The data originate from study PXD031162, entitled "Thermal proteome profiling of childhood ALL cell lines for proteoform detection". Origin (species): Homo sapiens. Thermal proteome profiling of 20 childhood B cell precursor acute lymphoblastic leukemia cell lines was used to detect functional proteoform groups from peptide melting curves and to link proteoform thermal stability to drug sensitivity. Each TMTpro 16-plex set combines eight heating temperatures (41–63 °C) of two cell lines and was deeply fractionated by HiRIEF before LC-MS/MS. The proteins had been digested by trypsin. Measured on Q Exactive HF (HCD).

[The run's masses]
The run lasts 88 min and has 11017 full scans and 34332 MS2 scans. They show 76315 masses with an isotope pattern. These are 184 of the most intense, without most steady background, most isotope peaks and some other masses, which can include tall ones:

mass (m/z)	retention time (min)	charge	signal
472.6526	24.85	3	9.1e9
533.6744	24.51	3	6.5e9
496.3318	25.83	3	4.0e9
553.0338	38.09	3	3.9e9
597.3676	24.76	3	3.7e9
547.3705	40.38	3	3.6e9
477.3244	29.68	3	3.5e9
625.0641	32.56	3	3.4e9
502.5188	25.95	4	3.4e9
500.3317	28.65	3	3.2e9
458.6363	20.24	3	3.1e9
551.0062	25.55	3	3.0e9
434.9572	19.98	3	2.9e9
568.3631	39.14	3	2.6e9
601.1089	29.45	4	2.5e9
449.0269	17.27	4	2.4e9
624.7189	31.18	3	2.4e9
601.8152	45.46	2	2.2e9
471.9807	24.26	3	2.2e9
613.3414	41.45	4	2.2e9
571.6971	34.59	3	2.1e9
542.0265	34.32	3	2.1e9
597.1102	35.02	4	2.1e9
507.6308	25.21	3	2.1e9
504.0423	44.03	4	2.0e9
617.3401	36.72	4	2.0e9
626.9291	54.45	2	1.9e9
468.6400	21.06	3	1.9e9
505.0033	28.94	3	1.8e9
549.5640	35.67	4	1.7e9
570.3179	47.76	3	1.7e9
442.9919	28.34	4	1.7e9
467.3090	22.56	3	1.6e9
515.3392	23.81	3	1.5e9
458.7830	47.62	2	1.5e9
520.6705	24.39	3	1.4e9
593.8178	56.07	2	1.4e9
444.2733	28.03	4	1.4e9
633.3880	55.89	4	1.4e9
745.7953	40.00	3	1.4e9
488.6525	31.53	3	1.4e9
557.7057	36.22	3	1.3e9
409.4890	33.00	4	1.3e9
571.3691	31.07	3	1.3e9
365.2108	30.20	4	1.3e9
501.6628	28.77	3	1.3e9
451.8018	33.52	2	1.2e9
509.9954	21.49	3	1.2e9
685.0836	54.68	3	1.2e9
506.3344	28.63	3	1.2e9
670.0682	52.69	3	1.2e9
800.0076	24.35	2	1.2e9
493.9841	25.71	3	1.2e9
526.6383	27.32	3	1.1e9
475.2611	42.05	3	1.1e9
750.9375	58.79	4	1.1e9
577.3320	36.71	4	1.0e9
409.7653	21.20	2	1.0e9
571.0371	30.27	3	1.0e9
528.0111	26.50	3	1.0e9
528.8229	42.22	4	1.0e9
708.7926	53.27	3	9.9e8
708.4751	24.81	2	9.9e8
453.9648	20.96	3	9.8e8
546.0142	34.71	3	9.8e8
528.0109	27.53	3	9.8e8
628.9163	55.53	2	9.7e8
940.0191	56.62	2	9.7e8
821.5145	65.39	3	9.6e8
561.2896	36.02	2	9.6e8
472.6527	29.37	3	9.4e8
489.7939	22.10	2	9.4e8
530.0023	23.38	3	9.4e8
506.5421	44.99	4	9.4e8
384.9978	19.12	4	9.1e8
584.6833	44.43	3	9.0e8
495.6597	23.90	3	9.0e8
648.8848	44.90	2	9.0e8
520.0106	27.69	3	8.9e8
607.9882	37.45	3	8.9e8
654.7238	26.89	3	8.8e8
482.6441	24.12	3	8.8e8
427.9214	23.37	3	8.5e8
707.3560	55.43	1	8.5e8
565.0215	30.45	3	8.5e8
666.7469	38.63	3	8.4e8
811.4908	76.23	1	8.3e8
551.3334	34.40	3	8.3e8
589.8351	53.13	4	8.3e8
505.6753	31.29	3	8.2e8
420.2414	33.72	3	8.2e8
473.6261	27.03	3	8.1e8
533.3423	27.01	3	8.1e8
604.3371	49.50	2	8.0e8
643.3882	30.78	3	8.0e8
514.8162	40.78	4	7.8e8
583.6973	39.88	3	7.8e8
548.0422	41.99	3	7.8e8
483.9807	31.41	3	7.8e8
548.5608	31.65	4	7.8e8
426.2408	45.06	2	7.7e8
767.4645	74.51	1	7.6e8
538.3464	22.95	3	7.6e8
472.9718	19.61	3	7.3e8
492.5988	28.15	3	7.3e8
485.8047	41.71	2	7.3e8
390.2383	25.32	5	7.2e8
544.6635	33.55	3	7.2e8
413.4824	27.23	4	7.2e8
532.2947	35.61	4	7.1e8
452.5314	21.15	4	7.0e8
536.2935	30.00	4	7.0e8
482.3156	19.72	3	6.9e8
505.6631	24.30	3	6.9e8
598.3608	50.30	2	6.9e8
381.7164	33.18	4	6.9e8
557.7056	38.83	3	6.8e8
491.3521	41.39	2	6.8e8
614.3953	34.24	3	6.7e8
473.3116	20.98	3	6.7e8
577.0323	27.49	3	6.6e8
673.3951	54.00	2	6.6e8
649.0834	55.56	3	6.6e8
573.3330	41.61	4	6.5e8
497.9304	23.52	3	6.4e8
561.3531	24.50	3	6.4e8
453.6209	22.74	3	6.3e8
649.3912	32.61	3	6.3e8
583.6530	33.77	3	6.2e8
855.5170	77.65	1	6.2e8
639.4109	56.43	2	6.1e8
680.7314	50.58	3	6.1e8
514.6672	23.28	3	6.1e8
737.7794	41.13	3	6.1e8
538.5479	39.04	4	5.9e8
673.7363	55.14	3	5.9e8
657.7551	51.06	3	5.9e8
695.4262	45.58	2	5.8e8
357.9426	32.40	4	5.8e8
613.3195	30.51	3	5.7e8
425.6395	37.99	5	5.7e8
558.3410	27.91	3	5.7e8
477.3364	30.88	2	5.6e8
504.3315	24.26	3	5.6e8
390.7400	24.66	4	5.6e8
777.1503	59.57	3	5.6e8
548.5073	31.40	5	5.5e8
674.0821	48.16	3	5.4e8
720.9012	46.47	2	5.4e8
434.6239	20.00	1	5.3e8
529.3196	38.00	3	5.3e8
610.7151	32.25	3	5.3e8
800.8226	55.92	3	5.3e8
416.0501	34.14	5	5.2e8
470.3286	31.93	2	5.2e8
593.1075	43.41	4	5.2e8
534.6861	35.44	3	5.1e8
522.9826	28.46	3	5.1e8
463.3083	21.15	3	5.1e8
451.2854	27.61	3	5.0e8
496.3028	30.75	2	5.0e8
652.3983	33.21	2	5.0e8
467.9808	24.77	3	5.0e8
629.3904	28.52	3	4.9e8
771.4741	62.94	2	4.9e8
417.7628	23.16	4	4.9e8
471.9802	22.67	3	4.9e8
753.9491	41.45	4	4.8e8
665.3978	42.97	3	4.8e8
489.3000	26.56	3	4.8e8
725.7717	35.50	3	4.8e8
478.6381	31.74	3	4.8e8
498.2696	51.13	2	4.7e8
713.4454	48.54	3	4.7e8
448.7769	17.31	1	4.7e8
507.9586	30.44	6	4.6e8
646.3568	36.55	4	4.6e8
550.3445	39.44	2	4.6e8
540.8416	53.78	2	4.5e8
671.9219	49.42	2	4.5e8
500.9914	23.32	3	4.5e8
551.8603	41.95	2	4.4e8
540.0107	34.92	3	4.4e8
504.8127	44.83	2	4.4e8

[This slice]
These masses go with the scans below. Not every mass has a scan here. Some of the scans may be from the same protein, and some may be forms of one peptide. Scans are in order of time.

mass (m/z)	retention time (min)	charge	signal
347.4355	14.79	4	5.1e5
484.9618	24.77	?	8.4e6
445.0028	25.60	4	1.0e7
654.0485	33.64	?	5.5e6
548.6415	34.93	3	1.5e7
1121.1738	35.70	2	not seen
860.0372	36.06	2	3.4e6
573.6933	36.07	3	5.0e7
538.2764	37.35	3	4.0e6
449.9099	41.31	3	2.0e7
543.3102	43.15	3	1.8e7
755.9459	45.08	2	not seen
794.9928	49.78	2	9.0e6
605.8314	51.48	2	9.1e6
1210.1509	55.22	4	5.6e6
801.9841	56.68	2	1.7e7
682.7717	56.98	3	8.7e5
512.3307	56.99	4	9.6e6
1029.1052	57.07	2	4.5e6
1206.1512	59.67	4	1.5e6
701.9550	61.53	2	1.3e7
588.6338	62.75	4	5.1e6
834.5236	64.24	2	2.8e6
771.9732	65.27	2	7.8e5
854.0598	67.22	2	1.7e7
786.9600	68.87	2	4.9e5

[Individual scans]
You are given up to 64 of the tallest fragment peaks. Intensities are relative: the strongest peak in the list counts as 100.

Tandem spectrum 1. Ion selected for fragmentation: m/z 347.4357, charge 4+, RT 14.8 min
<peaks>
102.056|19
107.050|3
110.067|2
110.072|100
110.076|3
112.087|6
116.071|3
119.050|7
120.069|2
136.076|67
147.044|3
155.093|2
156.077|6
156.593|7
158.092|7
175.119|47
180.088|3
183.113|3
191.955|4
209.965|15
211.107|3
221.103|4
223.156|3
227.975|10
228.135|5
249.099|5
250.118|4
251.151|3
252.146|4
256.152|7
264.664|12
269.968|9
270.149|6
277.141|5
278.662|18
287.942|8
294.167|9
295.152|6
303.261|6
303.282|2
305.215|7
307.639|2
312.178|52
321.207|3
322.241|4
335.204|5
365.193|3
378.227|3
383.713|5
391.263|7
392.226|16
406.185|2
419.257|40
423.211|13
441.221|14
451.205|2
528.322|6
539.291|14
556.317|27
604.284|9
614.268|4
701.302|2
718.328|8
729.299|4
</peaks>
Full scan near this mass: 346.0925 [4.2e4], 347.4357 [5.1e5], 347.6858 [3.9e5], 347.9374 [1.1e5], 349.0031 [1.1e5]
Peptide matches:
1. (tmtpro)-NHLNYEHR, confident, 99%
Fragment assignments: 110.072: immonium H, 136.076: immonium Y, 312.178: y2, 175.119: y1, 419.257: b1, 556.317: b2, 102.056: immonium E, 278.662: b2^2, 392.226: b4^2, 441.221: y3, 539.291: b2-NH3, 423.211: y3-H2O, 294.167: y2-H2O, 604.284: y4, 718.328: y5, 156.593: y2^2, 391.263: a1, 305.215: tag ion, 158.092: y1-NH3, 112.087: immonium R-NH3, 295.152: y2-NH3, 270.149: b2-NH3^2, 528.322: a2, 383.713: b4-NH3^2, 335.204: b3^2, 228.135: LN internal, 365.193: HLN internal, 251.151: HL internal, 223.156: HL-CO internal, 701.302: y5-NH3

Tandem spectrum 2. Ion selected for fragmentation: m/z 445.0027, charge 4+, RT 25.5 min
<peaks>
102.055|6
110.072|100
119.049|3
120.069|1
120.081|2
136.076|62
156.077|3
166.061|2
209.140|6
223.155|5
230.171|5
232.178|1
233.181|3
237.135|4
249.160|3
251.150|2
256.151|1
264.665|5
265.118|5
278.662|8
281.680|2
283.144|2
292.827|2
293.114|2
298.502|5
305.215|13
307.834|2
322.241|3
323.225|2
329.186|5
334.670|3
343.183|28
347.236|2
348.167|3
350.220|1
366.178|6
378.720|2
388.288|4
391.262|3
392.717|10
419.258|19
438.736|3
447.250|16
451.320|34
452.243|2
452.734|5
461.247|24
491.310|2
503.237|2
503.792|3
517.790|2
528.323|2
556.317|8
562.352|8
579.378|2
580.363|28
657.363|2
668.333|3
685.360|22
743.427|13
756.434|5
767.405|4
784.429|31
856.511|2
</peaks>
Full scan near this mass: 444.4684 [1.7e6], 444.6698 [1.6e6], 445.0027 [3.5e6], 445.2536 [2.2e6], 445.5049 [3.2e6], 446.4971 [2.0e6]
Peptide matches:
1. (tmtpro)-NHEVHIYEK(tmtpro), confident, 99%
Fragment assignments: 110.072: immonium H, 136.076: immonium Y, 451.320: y1, 784.429: b4, 343.183: b3^2, 580.363: y2, 461.247: b5^2, 685.360: b3, 419.258: b1, 743.427: y3, 305.215: tag ion, 392.717: b4^2, 278.662: b2^2, 562.352: y2-H2O, 556.317: b2, 102.055: immonium E, 366.178: HEV internal, 209.140: VH-CO internal, 756.434: a4, 265.118: YE-CO internal, 452.734: b5-NH3^2, 223.155: HI-CO internal, 767.405: b4-NH3, 237.135: VH internal, 348.167: HEV-H2O internal, 668.333: b3-NH3, 391.262: a1, 334.670: b3-NH3^2, 657.363: a3, 251.150: HI internal, 528.323: a2, 517.790: b6^2, 307.834: b5^3, 503.237: HEVH internal, 452.243: b5-H2O^2, 293.114: YE internal, 281.680: y2-H2O^2, 856.511: y4, 350.220: VHI internal

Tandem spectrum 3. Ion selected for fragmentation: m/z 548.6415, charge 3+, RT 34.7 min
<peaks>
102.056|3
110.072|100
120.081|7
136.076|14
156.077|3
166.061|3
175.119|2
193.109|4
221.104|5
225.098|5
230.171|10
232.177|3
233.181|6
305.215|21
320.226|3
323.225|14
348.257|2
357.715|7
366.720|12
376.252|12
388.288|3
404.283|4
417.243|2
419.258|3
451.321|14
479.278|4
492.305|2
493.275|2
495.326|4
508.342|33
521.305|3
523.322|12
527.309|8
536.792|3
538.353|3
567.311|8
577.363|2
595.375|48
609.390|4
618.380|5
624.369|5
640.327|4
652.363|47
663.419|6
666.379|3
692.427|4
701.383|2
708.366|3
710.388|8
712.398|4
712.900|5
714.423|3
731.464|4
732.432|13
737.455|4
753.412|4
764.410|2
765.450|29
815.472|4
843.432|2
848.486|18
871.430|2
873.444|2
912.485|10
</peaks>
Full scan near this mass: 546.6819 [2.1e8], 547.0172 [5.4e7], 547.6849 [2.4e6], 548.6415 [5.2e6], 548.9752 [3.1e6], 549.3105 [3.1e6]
Peptide matches:
1. (tmtpro)-AFELM(ox)HSGK(tmtpro), confident, 99%
Fragment assignments: 110.072: immonium H, 595.375: y3, 652.363: b3, 508.342: y2, 765.450: b4, 305.215: tag ion, 848.486: b5-CH4SO, 451.321: y1, 732.432: y4, 523.322: b2, 376.252: b1, 366.720: y4^2, 912.485: b5, 527.309: prec-CH4SO^3, 120.081: immonium F, 357.715: y4-H2O^2, 624.369: a3, 225.098: HS internal, 737.455: a4, 815.472: y5-CH4SO, 495.326: a2, 102.056: immonium E, 714.423: y4-H2O, 577.363: y3-H2O, 348.257: a1

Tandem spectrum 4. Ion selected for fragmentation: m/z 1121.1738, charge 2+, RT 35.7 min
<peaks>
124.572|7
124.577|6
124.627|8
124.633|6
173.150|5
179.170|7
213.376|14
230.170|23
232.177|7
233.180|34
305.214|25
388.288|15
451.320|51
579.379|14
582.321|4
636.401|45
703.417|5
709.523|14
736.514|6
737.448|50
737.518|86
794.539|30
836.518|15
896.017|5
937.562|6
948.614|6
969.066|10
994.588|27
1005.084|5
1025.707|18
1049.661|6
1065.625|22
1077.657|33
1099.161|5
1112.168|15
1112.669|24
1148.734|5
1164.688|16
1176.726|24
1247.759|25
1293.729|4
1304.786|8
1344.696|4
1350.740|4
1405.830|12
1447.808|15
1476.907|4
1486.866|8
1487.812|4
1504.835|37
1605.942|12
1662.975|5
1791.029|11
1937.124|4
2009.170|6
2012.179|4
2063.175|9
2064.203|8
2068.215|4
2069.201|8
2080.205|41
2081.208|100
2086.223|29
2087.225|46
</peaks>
Peptide matches:
1. (tmtpro)-K(tmtpro)GPGEVAGTVTGQK(tmtpro), confident, 99%
Fragment assignments: 737.518: b1, 451.320: y1, 737.448: y4, 636.401: y3, 1504.835: y13, 1077.657: b5, 794.539: b2, 994.588: y7, 1247.759: b7, 305.214: tag ion, 1176.726: b6, 1112.669: prec-NH3^2, 1065.625: y8, 1164.688: y9, 1112.168: prec-H2O^2, 836.518: y5, 1447.808: y12, 709.523: a1, 579.379: y2, 1405.830: b9, 1605.942: b11, 1791.029: b13, 1304.786: b8, 937.562: y6, 1049.661: a5, 948.614: b4, 1148.734: a6, 703.417: b9^2, 896.017: b13^2, 1662.975: b12, 1487.812: y13-NH3, 1293.729: y10

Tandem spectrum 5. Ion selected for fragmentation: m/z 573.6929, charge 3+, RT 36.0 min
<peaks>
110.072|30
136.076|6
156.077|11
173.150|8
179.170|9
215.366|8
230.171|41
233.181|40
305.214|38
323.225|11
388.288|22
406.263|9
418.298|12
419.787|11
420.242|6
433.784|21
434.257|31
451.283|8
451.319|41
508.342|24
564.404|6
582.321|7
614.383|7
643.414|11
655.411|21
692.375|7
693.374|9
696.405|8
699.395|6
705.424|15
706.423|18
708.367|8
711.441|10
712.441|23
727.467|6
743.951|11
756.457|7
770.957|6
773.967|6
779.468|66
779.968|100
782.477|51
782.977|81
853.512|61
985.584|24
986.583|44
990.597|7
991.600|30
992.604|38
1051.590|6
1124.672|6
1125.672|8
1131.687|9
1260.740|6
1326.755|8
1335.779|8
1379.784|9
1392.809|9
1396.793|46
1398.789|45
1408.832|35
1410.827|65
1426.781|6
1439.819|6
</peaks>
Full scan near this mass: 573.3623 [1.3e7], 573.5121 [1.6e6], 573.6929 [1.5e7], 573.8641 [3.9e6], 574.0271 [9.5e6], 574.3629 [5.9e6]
Peptide matches:
1. (tmtpro)-EK(tmtpro)PTFGK(tmtpro), confident, 99%
Fragment assignments: 853.512: y5, 451.319: y1, 305.214: tag ion, 434.257: b1, 508.342: y2, 655.411: y3, 433.784: b2^2, 643.414: y6^2, 406.263: a1, 756.457: y4

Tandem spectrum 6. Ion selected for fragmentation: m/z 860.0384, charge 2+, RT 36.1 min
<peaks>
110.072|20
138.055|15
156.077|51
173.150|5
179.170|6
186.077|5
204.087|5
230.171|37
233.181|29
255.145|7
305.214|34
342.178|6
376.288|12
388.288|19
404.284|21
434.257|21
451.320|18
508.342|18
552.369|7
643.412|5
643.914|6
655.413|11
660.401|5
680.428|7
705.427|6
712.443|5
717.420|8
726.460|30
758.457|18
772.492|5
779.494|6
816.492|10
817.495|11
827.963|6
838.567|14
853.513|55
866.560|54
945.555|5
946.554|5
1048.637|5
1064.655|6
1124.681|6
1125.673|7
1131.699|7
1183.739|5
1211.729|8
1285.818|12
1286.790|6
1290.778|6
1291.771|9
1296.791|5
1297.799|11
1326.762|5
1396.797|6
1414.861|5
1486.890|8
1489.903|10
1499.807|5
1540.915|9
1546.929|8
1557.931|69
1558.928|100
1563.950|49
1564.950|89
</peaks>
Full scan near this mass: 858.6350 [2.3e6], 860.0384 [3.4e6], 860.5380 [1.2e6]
The same neutral mass as scan 5, in a different charge state and at about the same time. Recurring here: that scan's b1, y1, y2, y3, y5 and y6^2.
Peptide matches:
1. (tmtpro)-EK(tmtpro)PTFGK(tmtpro), confident, 98%
Fragment assignments: 853.513: y5, 866.560: b2, 305.214: tag ion, 434.257: b1, 508.342: y2, 451.320: y1, 838.567: a2, 1285.818: y6, 655.413: y3, 1211.729: b5, 643.914: y6^2 isotope, 1064.655: b4, 643.412: y6^2, 1183.739: a5

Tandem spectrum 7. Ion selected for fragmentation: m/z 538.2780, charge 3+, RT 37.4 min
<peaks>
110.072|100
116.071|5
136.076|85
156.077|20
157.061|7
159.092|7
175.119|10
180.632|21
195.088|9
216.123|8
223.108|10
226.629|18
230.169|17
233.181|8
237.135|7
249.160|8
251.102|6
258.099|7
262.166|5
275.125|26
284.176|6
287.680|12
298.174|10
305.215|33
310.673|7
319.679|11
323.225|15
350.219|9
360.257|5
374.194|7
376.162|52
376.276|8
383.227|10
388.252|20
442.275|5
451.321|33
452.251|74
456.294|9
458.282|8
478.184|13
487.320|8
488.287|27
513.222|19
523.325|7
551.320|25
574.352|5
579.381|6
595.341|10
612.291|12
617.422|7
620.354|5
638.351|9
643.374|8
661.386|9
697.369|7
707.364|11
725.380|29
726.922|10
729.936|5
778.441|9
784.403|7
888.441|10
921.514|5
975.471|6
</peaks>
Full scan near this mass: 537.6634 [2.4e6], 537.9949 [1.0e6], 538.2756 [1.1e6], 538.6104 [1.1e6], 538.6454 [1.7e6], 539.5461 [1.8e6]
Peptide matches:
1. (tmtpro)-M(ox)VSSYLVHHGY, confident, 99%
Fragment assignments: 110.072: immonium H, 136.076: immonium Y, 452.251: b1, 376.162: y3, 305.215: tag ion, 725.380: b4, 275.125: HH internal, 551.320: b2, 513.222: y4, 612.291: y5, 223.108: SY-CO internal, 888.441: b5, 195.088: HG internal, 350.219: LVH internal, 638.351: b3, 661.386: b4-CH4SO, 487.320: b2-CH4SO, 523.325: a2, 374.194: VHH internal, 237.135: VH internal, 975.471: y8, 251.102: SY internal, 574.352: b3-CH4SO

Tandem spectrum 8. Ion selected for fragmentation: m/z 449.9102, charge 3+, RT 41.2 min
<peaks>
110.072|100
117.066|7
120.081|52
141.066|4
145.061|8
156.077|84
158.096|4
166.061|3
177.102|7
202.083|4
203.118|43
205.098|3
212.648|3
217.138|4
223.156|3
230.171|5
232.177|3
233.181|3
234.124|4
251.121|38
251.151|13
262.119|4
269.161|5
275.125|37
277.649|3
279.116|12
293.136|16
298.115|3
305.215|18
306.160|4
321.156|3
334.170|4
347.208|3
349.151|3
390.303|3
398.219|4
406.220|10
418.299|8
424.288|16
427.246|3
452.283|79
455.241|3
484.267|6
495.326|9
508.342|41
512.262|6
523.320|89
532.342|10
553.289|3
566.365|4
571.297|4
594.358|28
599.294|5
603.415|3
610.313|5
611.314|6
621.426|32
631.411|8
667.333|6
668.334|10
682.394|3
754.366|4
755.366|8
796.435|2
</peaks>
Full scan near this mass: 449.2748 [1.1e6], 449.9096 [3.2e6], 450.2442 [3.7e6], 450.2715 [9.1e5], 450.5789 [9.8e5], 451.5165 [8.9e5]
Peptide matches:
1. (tmtpro)-FAASGGFLHH, confident, 99%
Fragment assignments: 110.072: immonium H, 523.320: b2, 156.077: y1, 452.283: b1, 120.081: immonium F, 275.125: y2-H2O, 594.358: b3, 305.215: tag ion, 293.136: y2, 424.288: a1, 251.151: LH internal, 406.220: y3, 495.326: a2, 145.061: SG internal, 177.102: GF-CO internal, 117.066: SG-CO internal, 667.333: y6, 610.313: y5, 754.366: y7, 566.365: a3, 202.083: SGG internal, 262.119: GGF internal, 334.170: y6^2, 398.219: FLH internal, 223.156: LH-CO internal, 455.241: GFLH internal, 553.289: y4, 205.098: GF internal, 349.151: SGGF internal

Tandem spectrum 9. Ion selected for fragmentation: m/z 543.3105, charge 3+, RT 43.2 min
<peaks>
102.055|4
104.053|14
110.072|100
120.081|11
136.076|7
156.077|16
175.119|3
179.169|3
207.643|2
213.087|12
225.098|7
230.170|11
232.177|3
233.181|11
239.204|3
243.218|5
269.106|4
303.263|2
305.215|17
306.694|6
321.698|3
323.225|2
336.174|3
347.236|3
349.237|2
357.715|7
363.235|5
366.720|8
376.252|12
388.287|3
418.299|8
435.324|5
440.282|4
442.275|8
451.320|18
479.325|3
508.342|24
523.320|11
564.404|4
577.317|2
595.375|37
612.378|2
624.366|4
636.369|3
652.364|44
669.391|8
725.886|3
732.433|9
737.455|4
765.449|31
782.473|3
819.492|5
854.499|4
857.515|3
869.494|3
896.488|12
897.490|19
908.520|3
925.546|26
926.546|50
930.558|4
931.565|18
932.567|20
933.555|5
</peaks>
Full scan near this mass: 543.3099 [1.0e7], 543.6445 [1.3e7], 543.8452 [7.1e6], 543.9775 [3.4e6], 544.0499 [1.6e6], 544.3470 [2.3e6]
Relative to scan 3, the neutral mass is about 15.99 Da lighter. Recurring here: that scan's b2, b3, b4, y1, y2, y3, y4 and y4^2. Moved by the same mass: that scan's b5 to 896.488.
Peptide matches:
1. (tmtpro)-AFELMHSGK(tmtpro), confident, 99%
Fragment assignments: 110.072: immonium H, 652.364: b3, 595.375: y3, 765.449: b4, 508.342: y2, 451.320: y1, 305.215: tag ion, 104.053: immonium M, 376.252: b1, 896.488: b5, 120.081: immonium F, 523.320: b2, 732.433: y4, 366.720: y4^2, 225.098: HS internal, 357.715: y4-H2O^2, 269.106: MH internal, 624.366: a3, 102.055: immonium E, 737.455: a4

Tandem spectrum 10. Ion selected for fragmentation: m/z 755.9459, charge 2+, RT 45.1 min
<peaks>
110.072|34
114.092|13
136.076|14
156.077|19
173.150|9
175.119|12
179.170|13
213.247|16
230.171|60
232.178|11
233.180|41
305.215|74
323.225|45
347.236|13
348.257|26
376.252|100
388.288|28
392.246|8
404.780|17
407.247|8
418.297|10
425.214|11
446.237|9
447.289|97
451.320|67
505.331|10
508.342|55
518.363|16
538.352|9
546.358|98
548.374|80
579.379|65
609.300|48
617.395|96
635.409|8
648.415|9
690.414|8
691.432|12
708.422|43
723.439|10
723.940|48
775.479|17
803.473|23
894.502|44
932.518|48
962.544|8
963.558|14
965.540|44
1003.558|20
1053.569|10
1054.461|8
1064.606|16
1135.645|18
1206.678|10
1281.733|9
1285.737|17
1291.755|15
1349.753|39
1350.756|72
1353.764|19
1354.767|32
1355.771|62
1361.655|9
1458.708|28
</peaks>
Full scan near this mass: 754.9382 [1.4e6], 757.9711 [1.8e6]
Peptide matches:
1. (tmtpro)-AAVAWEAGK(tmtpro), confident, 99%
Fragment assignments: 376.252: b1, 546.358: b3, 447.289: b2, 617.395: b4, 305.215: tag ion, 451.320: y1, 579.379: y3, 508.342: y2, 932.518: b6, 965.540: y6, 894.502: y5, 708.422: y4, 348.257: a1, 803.473: b5, 1003.558: b7, 1135.645: y8, 775.479: a5, 1064.606: y7, 518.363: a3, 690.414: y4-H2O

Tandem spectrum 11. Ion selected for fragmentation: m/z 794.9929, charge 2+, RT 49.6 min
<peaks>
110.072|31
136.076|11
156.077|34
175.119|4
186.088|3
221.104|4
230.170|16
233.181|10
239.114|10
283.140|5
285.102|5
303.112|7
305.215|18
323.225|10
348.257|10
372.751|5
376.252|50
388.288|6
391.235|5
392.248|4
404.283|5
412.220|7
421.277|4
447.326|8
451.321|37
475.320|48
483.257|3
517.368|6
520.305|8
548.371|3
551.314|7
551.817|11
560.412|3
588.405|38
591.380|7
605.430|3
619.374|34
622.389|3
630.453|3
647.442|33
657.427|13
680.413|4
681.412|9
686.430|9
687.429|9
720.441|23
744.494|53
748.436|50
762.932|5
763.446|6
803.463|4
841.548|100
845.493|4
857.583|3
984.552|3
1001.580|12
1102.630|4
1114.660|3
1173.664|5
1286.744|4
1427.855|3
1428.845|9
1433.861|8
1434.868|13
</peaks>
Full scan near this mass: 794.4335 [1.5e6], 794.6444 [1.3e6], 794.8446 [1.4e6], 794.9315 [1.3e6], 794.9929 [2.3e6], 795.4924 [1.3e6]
Peptide matches:
1. (tmtpro)-AVLC(cam)PPPVK(tmtpro), confident, 99%
Fragment assignments: 841.548: y5, 744.494: y4, 748.436: b4, 376.252: b1, 475.320: b2, 588.405: b3, 451.321: y1, 647.442: y3, 720.441: a4, 305.215: tag ion, 1001.580: y6, 348.257: a1, 447.326: a2, 372.751: y4^2, 391.235: PPPV internal, 421.277: y5^2, 845.493: b5, 560.412: a3, 984.552: y6-NH3, 1114.660: y7

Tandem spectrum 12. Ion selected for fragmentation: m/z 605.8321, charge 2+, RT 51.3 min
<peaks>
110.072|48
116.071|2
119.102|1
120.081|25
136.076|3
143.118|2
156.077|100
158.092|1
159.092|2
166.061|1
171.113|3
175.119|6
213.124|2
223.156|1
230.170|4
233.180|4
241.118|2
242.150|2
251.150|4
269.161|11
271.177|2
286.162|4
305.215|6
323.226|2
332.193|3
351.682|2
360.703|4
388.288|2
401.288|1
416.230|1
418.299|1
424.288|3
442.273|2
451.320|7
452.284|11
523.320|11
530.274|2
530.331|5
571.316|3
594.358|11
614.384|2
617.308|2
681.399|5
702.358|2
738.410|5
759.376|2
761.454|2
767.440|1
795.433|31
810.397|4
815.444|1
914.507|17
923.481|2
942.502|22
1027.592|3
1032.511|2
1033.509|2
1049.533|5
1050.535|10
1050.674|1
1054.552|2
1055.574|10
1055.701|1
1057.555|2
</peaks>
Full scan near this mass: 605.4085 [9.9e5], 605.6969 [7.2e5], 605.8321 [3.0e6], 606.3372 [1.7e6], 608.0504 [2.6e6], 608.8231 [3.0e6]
Against scan 8, the neutral mass is about 137.06 Da lighter. Recurring here: that scan's b1, b2, b3 and y1. Shifted by that mass: scan 8's y3 to 269.161 (y2 here), y4 to 416.230 (y3 here), y6 to 530.274 (y5 here), y7 to 617.308 (y6 here).
Peptide matches:
1. (tmtpro)-FAASGGFLH, confident, 99%
Fragment assignments: 156.077: y1, 110.072: immonium H, 795.433: b6, 120.081: immonium F, 942.502: b7, 914.507: a7, 594.358: b3, 269.161: y2, 523.320: b2, 452.284: b1, 305.215: tag ion, 738.410: b5, 251.150: y2-H2O, 424.288: a1, 617.308: y6, 530.274: y5, 759.376: y8, 767.440: a6, 416.230: y3

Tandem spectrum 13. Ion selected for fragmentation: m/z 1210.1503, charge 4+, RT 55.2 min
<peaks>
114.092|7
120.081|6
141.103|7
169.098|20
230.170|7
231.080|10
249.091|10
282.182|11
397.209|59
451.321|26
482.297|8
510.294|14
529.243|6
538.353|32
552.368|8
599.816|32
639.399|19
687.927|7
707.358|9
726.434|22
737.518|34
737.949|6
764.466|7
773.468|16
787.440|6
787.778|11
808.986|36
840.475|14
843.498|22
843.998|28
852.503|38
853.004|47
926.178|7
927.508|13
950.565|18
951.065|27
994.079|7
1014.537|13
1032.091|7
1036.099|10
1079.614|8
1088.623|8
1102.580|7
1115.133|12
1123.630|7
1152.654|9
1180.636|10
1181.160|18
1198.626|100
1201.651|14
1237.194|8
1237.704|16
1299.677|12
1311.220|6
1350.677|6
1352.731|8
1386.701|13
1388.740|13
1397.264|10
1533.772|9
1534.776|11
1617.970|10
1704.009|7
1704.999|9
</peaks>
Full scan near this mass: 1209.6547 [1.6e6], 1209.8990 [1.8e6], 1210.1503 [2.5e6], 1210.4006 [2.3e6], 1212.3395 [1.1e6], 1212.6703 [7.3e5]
Peptide matches:
1. (tmtpro)-K(tmtpro)PHTSLTTAASPVSTSAGGIM(ox)TAPAIDIFSTPSSSNSTSK(tmtpro) selected as M+3, fairly confident, 95%
Fragment assignments: 1198.626: y9, 397.209: PAID internal, 853.004: b11^2 isotope, 852.503: b11^2, 808.986: b10^2, 737.518: b1, 599.816: y9^2, 538.353: y2, 843.998: b11-H2O^2 isotope, 951.065: b13^2 isotope, 451.321: y1, 843.498: b11-H2O^2, 726.434: y4, 169.098: AP internal, 639.399: y3, 950.565: b13^2, 1237.704: b20^2 isotope, 773.468: b9^2, 510.294: PAIDI internal, 840.475: y5, 927.508: y6, 1386.701: y11, 1014.537: y7, 1299.677: y10, 1115.133: b17-NH3^2, 787.778: b19^3 isotope, 1534.776: y12 isotope, 282.182: PAI internal, 231.080: M(ox)T-H2O internal, 249.091: M(ox)T internal, 1533.772: y12, 1704.999: b11 isotope, 1079.614: b16-NH3^2, 1352.731: b22-NH3^2, 1237.194: b20^2, 764.466: b9-H2O^2, 994.079: b14^2, 1704.009: b11, 141.103: AP-CO internal, 1123.630: b17^2, 120.081: immonium F, 787.440: b19^3, 737.949: b8^2

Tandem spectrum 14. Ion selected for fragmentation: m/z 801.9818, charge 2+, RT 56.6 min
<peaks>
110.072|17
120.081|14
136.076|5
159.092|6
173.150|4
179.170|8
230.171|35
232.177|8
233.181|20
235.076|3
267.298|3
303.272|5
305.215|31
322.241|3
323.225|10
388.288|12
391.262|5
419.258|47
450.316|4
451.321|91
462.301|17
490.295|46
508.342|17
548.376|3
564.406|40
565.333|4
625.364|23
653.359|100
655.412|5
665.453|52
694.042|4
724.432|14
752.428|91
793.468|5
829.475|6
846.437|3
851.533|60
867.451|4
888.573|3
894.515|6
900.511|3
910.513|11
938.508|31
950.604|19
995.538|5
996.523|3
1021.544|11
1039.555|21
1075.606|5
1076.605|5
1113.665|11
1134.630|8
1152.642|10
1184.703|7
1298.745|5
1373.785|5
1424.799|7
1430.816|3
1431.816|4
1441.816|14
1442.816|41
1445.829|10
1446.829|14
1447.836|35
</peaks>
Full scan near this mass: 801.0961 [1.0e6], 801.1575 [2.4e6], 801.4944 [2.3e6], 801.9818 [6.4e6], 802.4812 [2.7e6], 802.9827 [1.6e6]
Peptide matches:
1. (tmtpro)-NAYVWTLK(tmtpro), confident, 99%
Fragment assignments: 653.359: b3, 752.428: b4, 451.321: y1, 851.533: y4, 665.453: y3, 419.258: b1, 490.295: b2, 564.406: y2, 938.508: b5, 305.215: tag ion, 625.364: a3, 1039.555: b6, 950.604: y5, 462.301: a2, 724.432: a4, 1113.665: y6, 910.513: a5, 1021.544: b6-H2O, 1152.642: b7, 1134.630: b7-H2O, 1184.703: y7, 159.092: immonium W, 391.262: a1, 793.468: prec-NH3^2, 136.076: immonium Y

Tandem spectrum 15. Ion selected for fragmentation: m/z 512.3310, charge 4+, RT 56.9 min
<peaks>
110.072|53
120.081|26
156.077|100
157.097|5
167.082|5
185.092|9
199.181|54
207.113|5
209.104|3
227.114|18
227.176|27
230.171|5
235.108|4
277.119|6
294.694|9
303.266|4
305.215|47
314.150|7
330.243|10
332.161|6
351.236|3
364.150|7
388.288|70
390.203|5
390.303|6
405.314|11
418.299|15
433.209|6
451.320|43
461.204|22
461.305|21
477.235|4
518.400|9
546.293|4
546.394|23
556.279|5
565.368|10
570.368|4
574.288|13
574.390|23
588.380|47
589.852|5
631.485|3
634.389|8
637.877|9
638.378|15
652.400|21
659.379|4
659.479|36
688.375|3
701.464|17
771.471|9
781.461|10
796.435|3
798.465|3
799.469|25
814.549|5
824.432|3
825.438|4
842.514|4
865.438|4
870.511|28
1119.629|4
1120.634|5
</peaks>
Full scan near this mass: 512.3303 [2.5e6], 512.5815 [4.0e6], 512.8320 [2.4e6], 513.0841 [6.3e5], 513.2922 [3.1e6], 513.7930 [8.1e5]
Peptide matches:
1. ILK(tmtpro)LPSFELLHK(tmtpro), confident, 99%
Fragment assignments: 199.181: a2, 110.072: immonium H, 305.215: tag ion, 588.380: y2, 451.320: y1, 659.479: b3, 227.176: b2, 120.081: immonium F, 461.204: PSFE internal, 701.464: y3, 574.288: PSFEL internal, 330.243: b3^2, 294.694: y2^2, 637.877: y8^2, 314.150: PSF-H2O internal, 364.150: SFE internal, 332.161: PSF internal, 814.549: y4, 390.203: FEL internal, 477.235: SFEL internal, 570.368: y2-H2O, 631.485: a3, 351.236: y3^2

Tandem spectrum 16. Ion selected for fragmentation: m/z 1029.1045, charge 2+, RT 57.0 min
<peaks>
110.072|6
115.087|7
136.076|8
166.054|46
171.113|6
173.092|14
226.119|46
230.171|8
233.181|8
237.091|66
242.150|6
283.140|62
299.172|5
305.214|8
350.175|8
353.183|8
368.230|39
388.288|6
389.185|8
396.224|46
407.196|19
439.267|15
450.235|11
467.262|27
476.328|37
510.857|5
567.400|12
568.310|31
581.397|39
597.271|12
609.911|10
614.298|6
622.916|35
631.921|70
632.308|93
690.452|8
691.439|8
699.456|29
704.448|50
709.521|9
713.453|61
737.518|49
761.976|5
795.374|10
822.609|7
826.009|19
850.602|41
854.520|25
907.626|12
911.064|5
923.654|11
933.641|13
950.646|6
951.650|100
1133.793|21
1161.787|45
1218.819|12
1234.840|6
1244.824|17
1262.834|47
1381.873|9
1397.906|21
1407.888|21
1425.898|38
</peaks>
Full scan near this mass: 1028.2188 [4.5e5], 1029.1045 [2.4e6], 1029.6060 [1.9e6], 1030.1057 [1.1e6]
Peptide matches:
1. (tmtpro)-K(tmtpro)LTPITYPQGLAM(ox), confident, 99%
Fragment assignments: 951.650: b3, 632.308: y6, 631.921: b6^2, 237.091: y2, 283.140: PQG internal, 713.453: b7^2, 704.448: b7-H2O^2, 737.518: b1, 1262.834: b6, 226.119: PQ internal, 166.054: y1, 396.224: PQGL internal, 1161.787: b5, 850.602: b2, 1425.898: b7, 622.916: b6-H2O^2, 568.310: y6-CH4SO, 467.262: PQGLA internal, 854.520: b10^2, 1397.906: a7, 1407.888: b7-H2O, 1133.793: a5, 826.009: b9^2, 407.196: y4, 1244.824: b6-H2O, 173.092: y2-CH4SO, 933.641: b3-H2O, 923.654: a3, 795.374: y7, 709.521: a1, 136.076: immonium Y, 305.214: tag ion, 350.175: y3, 389.185: y4-H2O, 822.609: a2, 1234.840: a6, 242.150: GLA internal, 171.113: GL internal, 299.172: QGL internal, 761.976: b8^2, 911.064: b11^2

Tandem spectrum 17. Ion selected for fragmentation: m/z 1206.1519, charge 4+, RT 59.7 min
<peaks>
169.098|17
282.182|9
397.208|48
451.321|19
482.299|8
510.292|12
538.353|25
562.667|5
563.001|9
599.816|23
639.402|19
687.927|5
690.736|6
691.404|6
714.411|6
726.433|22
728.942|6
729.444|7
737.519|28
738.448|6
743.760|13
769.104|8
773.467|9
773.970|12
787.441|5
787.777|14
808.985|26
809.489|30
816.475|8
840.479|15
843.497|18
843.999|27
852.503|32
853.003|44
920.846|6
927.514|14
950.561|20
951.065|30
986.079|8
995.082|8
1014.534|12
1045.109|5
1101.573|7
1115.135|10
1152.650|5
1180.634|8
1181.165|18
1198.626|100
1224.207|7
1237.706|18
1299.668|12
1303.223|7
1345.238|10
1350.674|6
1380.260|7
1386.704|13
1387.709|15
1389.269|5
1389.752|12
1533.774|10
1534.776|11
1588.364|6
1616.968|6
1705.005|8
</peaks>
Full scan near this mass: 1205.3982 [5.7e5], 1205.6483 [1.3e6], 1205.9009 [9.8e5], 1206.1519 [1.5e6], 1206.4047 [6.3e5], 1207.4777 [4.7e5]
Peptide matches:
1. (tmtpro)-K(tmtpro)PHTSLTTAASPVSTSAGGIMTAPAIDIFSTPSSSNSTSK(tmtpro) selected as M+3, fairly confident, 90%
Fragment assignments: 1198.626: y9, 397.208: PAID internal, 853.003: b11^2 isotope, 852.503: b11^2, 809.489: b10^2 isotope, 951.065: b13^2 isotope, 737.519: b1, 843.999: b11-H2O^2 isotope, 808.985: b10^2, 538.353: y2, 599.816: y9^2, 726.433: y4, 950.561: b13^2, 451.321: y1, 639.402: y3, 843.497: b11-H2O^2, 169.098: AP internal, 840.479: y5, 1387.709: y11 isotope, 927.514: y6, 787.777: b19^3 isotope, 1386.704: y11, 510.292: PAIDI internal, 1299.668: y10, 773.970: b9^2 isotope, 1014.534: y7, 1534.776: y12 isotope, 1533.774: y12, 1115.135: b17-NH3^2, 282.182: PAI internal, 773.467: b9^2, 1380.260: b23-NH3^2, 729.444: b8-H2O^2 isotope, 1101.573: y8, 1616.968: b10, 728.942: b8-H2O^2, 787.441: b19^3

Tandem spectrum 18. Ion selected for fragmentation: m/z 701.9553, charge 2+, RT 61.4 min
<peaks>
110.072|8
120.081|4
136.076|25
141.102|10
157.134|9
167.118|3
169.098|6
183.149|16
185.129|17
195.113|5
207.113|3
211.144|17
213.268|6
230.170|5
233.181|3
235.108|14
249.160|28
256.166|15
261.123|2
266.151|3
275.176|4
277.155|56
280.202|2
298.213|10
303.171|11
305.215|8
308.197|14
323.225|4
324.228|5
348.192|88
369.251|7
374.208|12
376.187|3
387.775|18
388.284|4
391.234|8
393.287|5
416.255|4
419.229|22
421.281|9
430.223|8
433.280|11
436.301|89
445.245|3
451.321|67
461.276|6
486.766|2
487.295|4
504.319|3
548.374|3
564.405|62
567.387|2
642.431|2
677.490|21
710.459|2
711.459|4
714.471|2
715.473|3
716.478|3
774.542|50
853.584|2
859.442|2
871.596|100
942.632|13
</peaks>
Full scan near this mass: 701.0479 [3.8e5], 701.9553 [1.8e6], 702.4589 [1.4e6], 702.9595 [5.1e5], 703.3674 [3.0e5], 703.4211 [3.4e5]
Peptide matches:
1. YLAIAPPIIK(tmtpro), confident, 99%
Fragment assignments: 871.596: y5, 436.301: y5^2, 348.192: b3, 451.321: y1, 564.405: y2, 277.155: b2, 774.542: y4, 249.160: a2, 136.076: immonium Y, 677.490: y3, 211.144: PI internal, 185.129: LA internal, 183.149: PI-CO internal, 256.166: AIA internal, 308.197: PPI internal, 942.632: y6, 433.280: a4, 298.213: LAI internal, 141.102: AP-CO internal, 421.281: PPII internal, 157.134: LA-CO internal, 305.215: tag ion, 369.251: LAIA internal, 169.098: AP internal, 461.276: b4, 195.113: PP internal, 324.228: PII internal, 266.151: APP internal, 167.118: PP-CO internal

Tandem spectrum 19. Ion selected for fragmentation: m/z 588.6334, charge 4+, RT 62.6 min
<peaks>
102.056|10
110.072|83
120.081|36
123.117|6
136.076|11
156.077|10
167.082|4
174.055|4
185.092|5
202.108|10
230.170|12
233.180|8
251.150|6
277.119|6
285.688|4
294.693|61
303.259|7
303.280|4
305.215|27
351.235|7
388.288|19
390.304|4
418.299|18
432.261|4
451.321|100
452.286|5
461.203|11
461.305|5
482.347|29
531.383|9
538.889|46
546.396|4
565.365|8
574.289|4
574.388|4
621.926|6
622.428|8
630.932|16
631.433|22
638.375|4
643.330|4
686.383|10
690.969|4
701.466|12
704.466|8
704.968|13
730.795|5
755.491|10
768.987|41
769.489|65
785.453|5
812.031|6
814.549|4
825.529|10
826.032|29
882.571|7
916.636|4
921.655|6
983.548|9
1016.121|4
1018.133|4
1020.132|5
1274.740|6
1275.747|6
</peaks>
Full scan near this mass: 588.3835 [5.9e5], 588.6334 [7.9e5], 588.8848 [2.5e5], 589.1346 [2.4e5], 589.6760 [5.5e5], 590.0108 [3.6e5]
Peptide matches:
1. (tmtpro)-ILK(tmtpro)LPSFELLHK(tmtpro) selected as M+1, confident, 99%
Fragment assignments: 451.321: y1, 110.072: immonium H, 769.489: b8^2 isotope, 294.693: y2^2, 538.889: b4^2, 768.987: b8^2, 120.081: immonium F, 826.032: b9^2 isotope, 482.347: b3^2, 305.215: tag ion, 631.433: b6^2 isotope, 418.299: b1, 630.932: b6^2, 704.968: b7^2 isotope, 701.466: y3, 461.203: PSFE internal, 825.529: b9^2, 102.056: immonium E, 531.383: b2, 704.466: b7^2, 622.428: b6-H2O^2 isotope, 351.235: y3^2, 1275.747: y8 isotope, 251.150: LH internal, 1274.740: y8, 621.926: b6-H2O^2, 277.119: FE internal, 185.092: PS internal, 390.304: a1, 546.396: LK(tmtpro) internal, 814.549: y4, 574.289: PSFEL internal, 167.082: PS-H2O internal

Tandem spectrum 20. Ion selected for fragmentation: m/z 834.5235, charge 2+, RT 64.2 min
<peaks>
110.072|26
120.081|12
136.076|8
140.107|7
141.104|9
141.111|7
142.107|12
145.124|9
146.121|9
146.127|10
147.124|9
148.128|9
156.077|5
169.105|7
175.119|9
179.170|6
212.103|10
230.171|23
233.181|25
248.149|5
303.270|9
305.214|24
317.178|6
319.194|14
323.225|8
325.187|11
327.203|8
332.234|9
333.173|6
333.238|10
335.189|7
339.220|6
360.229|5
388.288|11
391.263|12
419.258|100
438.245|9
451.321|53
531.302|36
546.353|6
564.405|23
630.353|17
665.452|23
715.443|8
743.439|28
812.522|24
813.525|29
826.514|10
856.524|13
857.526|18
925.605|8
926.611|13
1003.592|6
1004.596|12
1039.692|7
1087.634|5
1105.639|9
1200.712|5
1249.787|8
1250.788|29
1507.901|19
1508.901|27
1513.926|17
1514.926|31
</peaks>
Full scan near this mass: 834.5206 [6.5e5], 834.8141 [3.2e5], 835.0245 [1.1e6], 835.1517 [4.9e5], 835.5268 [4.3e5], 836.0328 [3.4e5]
Peptide matches:
1. (tmtpro)-NPNLLFTLK(tmtpro), confident, 99%
Fragment assignments: 419.258: b1, 451.321: y1, 743.439: b4, 305.214: tag ion, 812.522: y4, 564.405: y2, 665.452: y3, 630.353: b3, 856.524: b5, 391.263: a1, 120.081: immonium F, 325.187: PNL internal, 1249.787: y8, 715.443: a4, 925.605: y5, 1003.592: b6

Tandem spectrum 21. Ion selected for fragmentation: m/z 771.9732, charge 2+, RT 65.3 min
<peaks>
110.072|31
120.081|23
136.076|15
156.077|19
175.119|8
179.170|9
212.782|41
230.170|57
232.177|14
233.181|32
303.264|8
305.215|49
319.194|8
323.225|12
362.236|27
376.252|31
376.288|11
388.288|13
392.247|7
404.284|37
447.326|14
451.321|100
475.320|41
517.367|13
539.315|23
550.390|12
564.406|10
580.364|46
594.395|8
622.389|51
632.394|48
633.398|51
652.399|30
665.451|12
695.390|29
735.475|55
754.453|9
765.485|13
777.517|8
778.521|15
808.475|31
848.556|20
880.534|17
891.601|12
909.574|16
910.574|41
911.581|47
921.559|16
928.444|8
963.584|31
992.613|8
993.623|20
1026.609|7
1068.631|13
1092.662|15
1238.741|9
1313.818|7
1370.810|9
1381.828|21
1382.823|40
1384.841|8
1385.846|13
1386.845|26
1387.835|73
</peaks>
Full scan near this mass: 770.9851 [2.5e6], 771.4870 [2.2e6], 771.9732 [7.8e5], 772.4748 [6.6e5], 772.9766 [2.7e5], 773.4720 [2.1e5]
Peptide matches:
1. (tmtpro)-VAFLLDEK(tmtpro), confident, 99%
Fragment assignments: 451.321: y1, 735.475: b4, 622.389: b3, 305.215: tag ion, 580.364: y2, 475.320: b2, 404.284: b1, 808.475: y4, 963.584: b6, 695.390: y3, 120.081: immonium F, 848.556: b5, 921.559: y5, 447.326: a2, 1068.631: y6, 376.288: a1, 594.395: a3
Apparently also in the isolation window: (tmtpro)-AYILNLVK(tmtpro) (2+, m/z 771.50): 539.315: b2, 550.390: y2, 652.399: b3, 765.485: b4, 777.517: y4, 992.613: b6

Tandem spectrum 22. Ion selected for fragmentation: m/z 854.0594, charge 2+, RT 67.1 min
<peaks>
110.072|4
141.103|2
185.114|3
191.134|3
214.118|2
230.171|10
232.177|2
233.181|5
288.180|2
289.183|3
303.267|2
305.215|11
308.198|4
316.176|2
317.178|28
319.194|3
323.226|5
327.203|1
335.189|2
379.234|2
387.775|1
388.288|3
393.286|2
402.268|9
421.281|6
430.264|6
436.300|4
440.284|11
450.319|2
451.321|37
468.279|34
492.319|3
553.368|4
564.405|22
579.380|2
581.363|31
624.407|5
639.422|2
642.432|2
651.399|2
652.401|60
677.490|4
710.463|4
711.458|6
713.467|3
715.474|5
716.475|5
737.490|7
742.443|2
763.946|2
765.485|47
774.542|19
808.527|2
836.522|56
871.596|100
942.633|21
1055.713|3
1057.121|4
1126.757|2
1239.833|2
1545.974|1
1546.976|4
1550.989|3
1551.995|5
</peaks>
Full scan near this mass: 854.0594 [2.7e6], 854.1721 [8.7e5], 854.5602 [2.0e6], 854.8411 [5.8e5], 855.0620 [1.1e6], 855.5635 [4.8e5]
Relative to scan 18, this peptide measures about 304.21 Da heavier. The peaks in common include scan 18's y1, y2, y3, y4, y5, y5^2 and y6. Shifted by that mass: that scan's b2 to 581.363, b3 to 652.401, b4 to 765.485.
Peptide matches:
1. (tmtpro)-YLAIAPPIIK(tmtpro), confident, 99%
Fragment assignments: 871.596: y5, 652.401: b3, 836.522: b5, 765.485: b4, 451.321: y1, 468.279: b1, 581.363: b2, 564.405: y2, 942.633: y6, 774.542: y4, 440.284: a1, 305.215: tag ion, 737.490: a4, 421.281: PPII internal, 624.407: a3, 436.300: y5^2, 677.490: y3, 308.198: PPI internal, 553.368: a2, 1055.713: y7, 1126.757: y8, 808.527: a5, 1239.833: y9, 379.234: IAPP internal

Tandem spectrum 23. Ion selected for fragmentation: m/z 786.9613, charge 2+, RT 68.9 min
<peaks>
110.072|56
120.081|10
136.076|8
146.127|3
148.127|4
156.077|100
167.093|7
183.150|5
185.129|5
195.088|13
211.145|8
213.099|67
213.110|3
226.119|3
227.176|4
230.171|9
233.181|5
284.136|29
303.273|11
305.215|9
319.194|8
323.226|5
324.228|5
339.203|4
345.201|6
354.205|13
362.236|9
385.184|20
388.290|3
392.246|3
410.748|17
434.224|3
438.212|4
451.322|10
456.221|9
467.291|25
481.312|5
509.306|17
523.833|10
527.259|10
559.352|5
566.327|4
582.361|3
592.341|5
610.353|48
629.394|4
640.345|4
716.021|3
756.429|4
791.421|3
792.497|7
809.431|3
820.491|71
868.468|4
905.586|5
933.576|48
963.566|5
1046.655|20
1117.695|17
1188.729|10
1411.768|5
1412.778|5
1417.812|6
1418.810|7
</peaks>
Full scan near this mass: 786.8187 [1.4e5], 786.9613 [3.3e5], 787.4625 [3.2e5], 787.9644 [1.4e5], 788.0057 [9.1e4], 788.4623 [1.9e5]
Peptide matches:
1. (tmtpro)-GFTPLILAATAGH, confident, 99%
Fragment assignments: 156.077: y1, 820.491: b5, 213.099: y2, 110.072: immonium H, 933.576: b6, 610.353: b3, 284.136: y3, 1046.655: b7, 385.184: y4, 1117.695: b8, 509.306: b2, 195.088: y2-H2O, 527.259: y6, 120.081: immonium F, 1188.729: b9, 362.236: b1, 305.215: tag ion, 456.221: y5, 211.145: PL internal, 792.497: a5, 963.566: y10, 183.150: PL-CO internal, 592.341: b3-H2O, 905.586: a6, 185.129: LA internal, 324.228: PLI internal, 481.312: a2, 227.176: LI internal, 640.345: y7, 438.212: y5-H2O, 582.361: a3

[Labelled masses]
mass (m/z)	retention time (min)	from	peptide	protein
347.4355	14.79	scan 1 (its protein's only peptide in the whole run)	(tmtpro)-NHLNYEHR	DENND3 (rests on one peptide)
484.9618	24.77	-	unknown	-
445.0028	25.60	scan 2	(tmtpro)-NHEVHIYEK(tmtpro)	ARPC1B
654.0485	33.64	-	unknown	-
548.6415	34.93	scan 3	(tmtpro)-AFELM(ox)HSGK(tmtpro)	ADH5
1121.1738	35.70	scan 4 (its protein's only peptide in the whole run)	(tmtpro)-K(tmtpro)GPGEVAGTVTGQK(tmtpro)	METTL3 (rests on one peptide)
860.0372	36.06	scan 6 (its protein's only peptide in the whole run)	(tmtpro)-EK(tmtpro)PTFGK(tmtpro)	NDC80 (rests on one peptide)
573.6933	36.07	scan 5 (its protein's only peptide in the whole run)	(tmtpro)-EK(tmtpro)PTFGK(tmtpro)	NDC80 (rests on one peptide)
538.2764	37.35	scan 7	(tmtpro)-M(ox)VSSYLVHHGY	RANBP9 (or a close relative)
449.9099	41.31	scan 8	(tmtpro)-FAASGGFLHH	POLDIP3
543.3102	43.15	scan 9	(tmtpro)-AFELMHSGK(tmtpro)	ADH5
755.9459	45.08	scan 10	(tmtpro)-AAVAWEAGK(tmtpro)	ADH5
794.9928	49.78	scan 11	(tmtpro)-AVLC(cam)PPPVK(tmtpro)	RAC1 (or a close relative)
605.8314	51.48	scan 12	(tmtpro)-FAASGGFLH	POLDIP3
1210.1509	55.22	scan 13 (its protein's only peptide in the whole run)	(tmtpro)-K(tmtpro)PHTSLTTAASPVSTSAGGIM(ox)TAPAIDIFSTPSSSNSTSK(tmtpro) selected as M+3	PICALM (rests on one peptide)
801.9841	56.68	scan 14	(tmtpro)-NAYVWTLK(tmtpro)	ARPC1B
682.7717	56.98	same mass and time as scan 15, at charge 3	ILK(tmtpro)LPSFELLHK(tmtpro)	DDB1
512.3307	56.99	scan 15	ILK(tmtpro)LPSFELLHK(tmtpro)	DDB1
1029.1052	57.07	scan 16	(tmtpro)-K(tmtpro)LTPITYPQGLAM(ox)	RAC1
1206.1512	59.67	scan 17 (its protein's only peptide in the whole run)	(tmtpro)-K(tmtpro)PHTSLTTAASPVSTSAGGIMTAPAIDIFSTPSSSNSTSK(tmtpro) selected as M+3	PICALM (rests on one peptide)
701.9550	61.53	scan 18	YLAIAPPIIK(tmtpro)	DDB1
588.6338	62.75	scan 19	(tmtpro)-ILK(tmtpro)LPSFELLHK(tmtpro) selected as M+1	DDB1
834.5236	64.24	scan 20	(tmtpro)-NPNLLFTLK(tmtpro)	RANBP9
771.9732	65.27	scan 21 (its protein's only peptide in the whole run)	(tmtpro)-VAFLLDEK(tmtpro)	NBPF7P (rests on one peptide)
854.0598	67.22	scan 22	(tmtpro)-YLAIAPPIIK(tmtpro)	DDB1
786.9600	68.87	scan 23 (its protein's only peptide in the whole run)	(tmtpro)-GFTPLILAATAGH	ANKRD17 (or a close relative) (rests on one peptide)

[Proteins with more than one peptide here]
- Scans 2 and 14: 2 peptides of Actin-related protein 2/3 complex subunit 1B (ARPC1B, O15143). These scans cover residues 29-37 and 75-82 of its 372 residues.
- Scans 3, 9 and 10: 2 peptides of Alcohol dehydrogenase class-3 (ADH5, P11766). These scans cover residues 10-18 and 358-366 of its 374 residues.
- Scans 7 and 20: 2 peptides of Ran-binding protein 9 (RANBP9, Q96S59). These scans cover residues 372-382 and 437-445 of its 729 residues. 1 of the peptides could also come from a close relative.
- Scans 8 and 12: 2 peptides of Polymerase delta-interacting protein 3 (POLDIP3, Q9BY77). These scans cover residues 201-210 of its 421 residues.
- Scans 11 and 16: 2 peptides of Ras-related C3 botulinum toxin substrate 1 (RAC1, P63000). These scans cover residues 133-145 and 175-183 of its 192 residues. 1 of the peptides could also come from a close relative.
- Scans 15, 18, 19 and 22: 2 peptides of DNA damage-binding protein 1 (DDB1, Q16531). These scans cover residues 245-254 and 568-579 of its 1140 residues.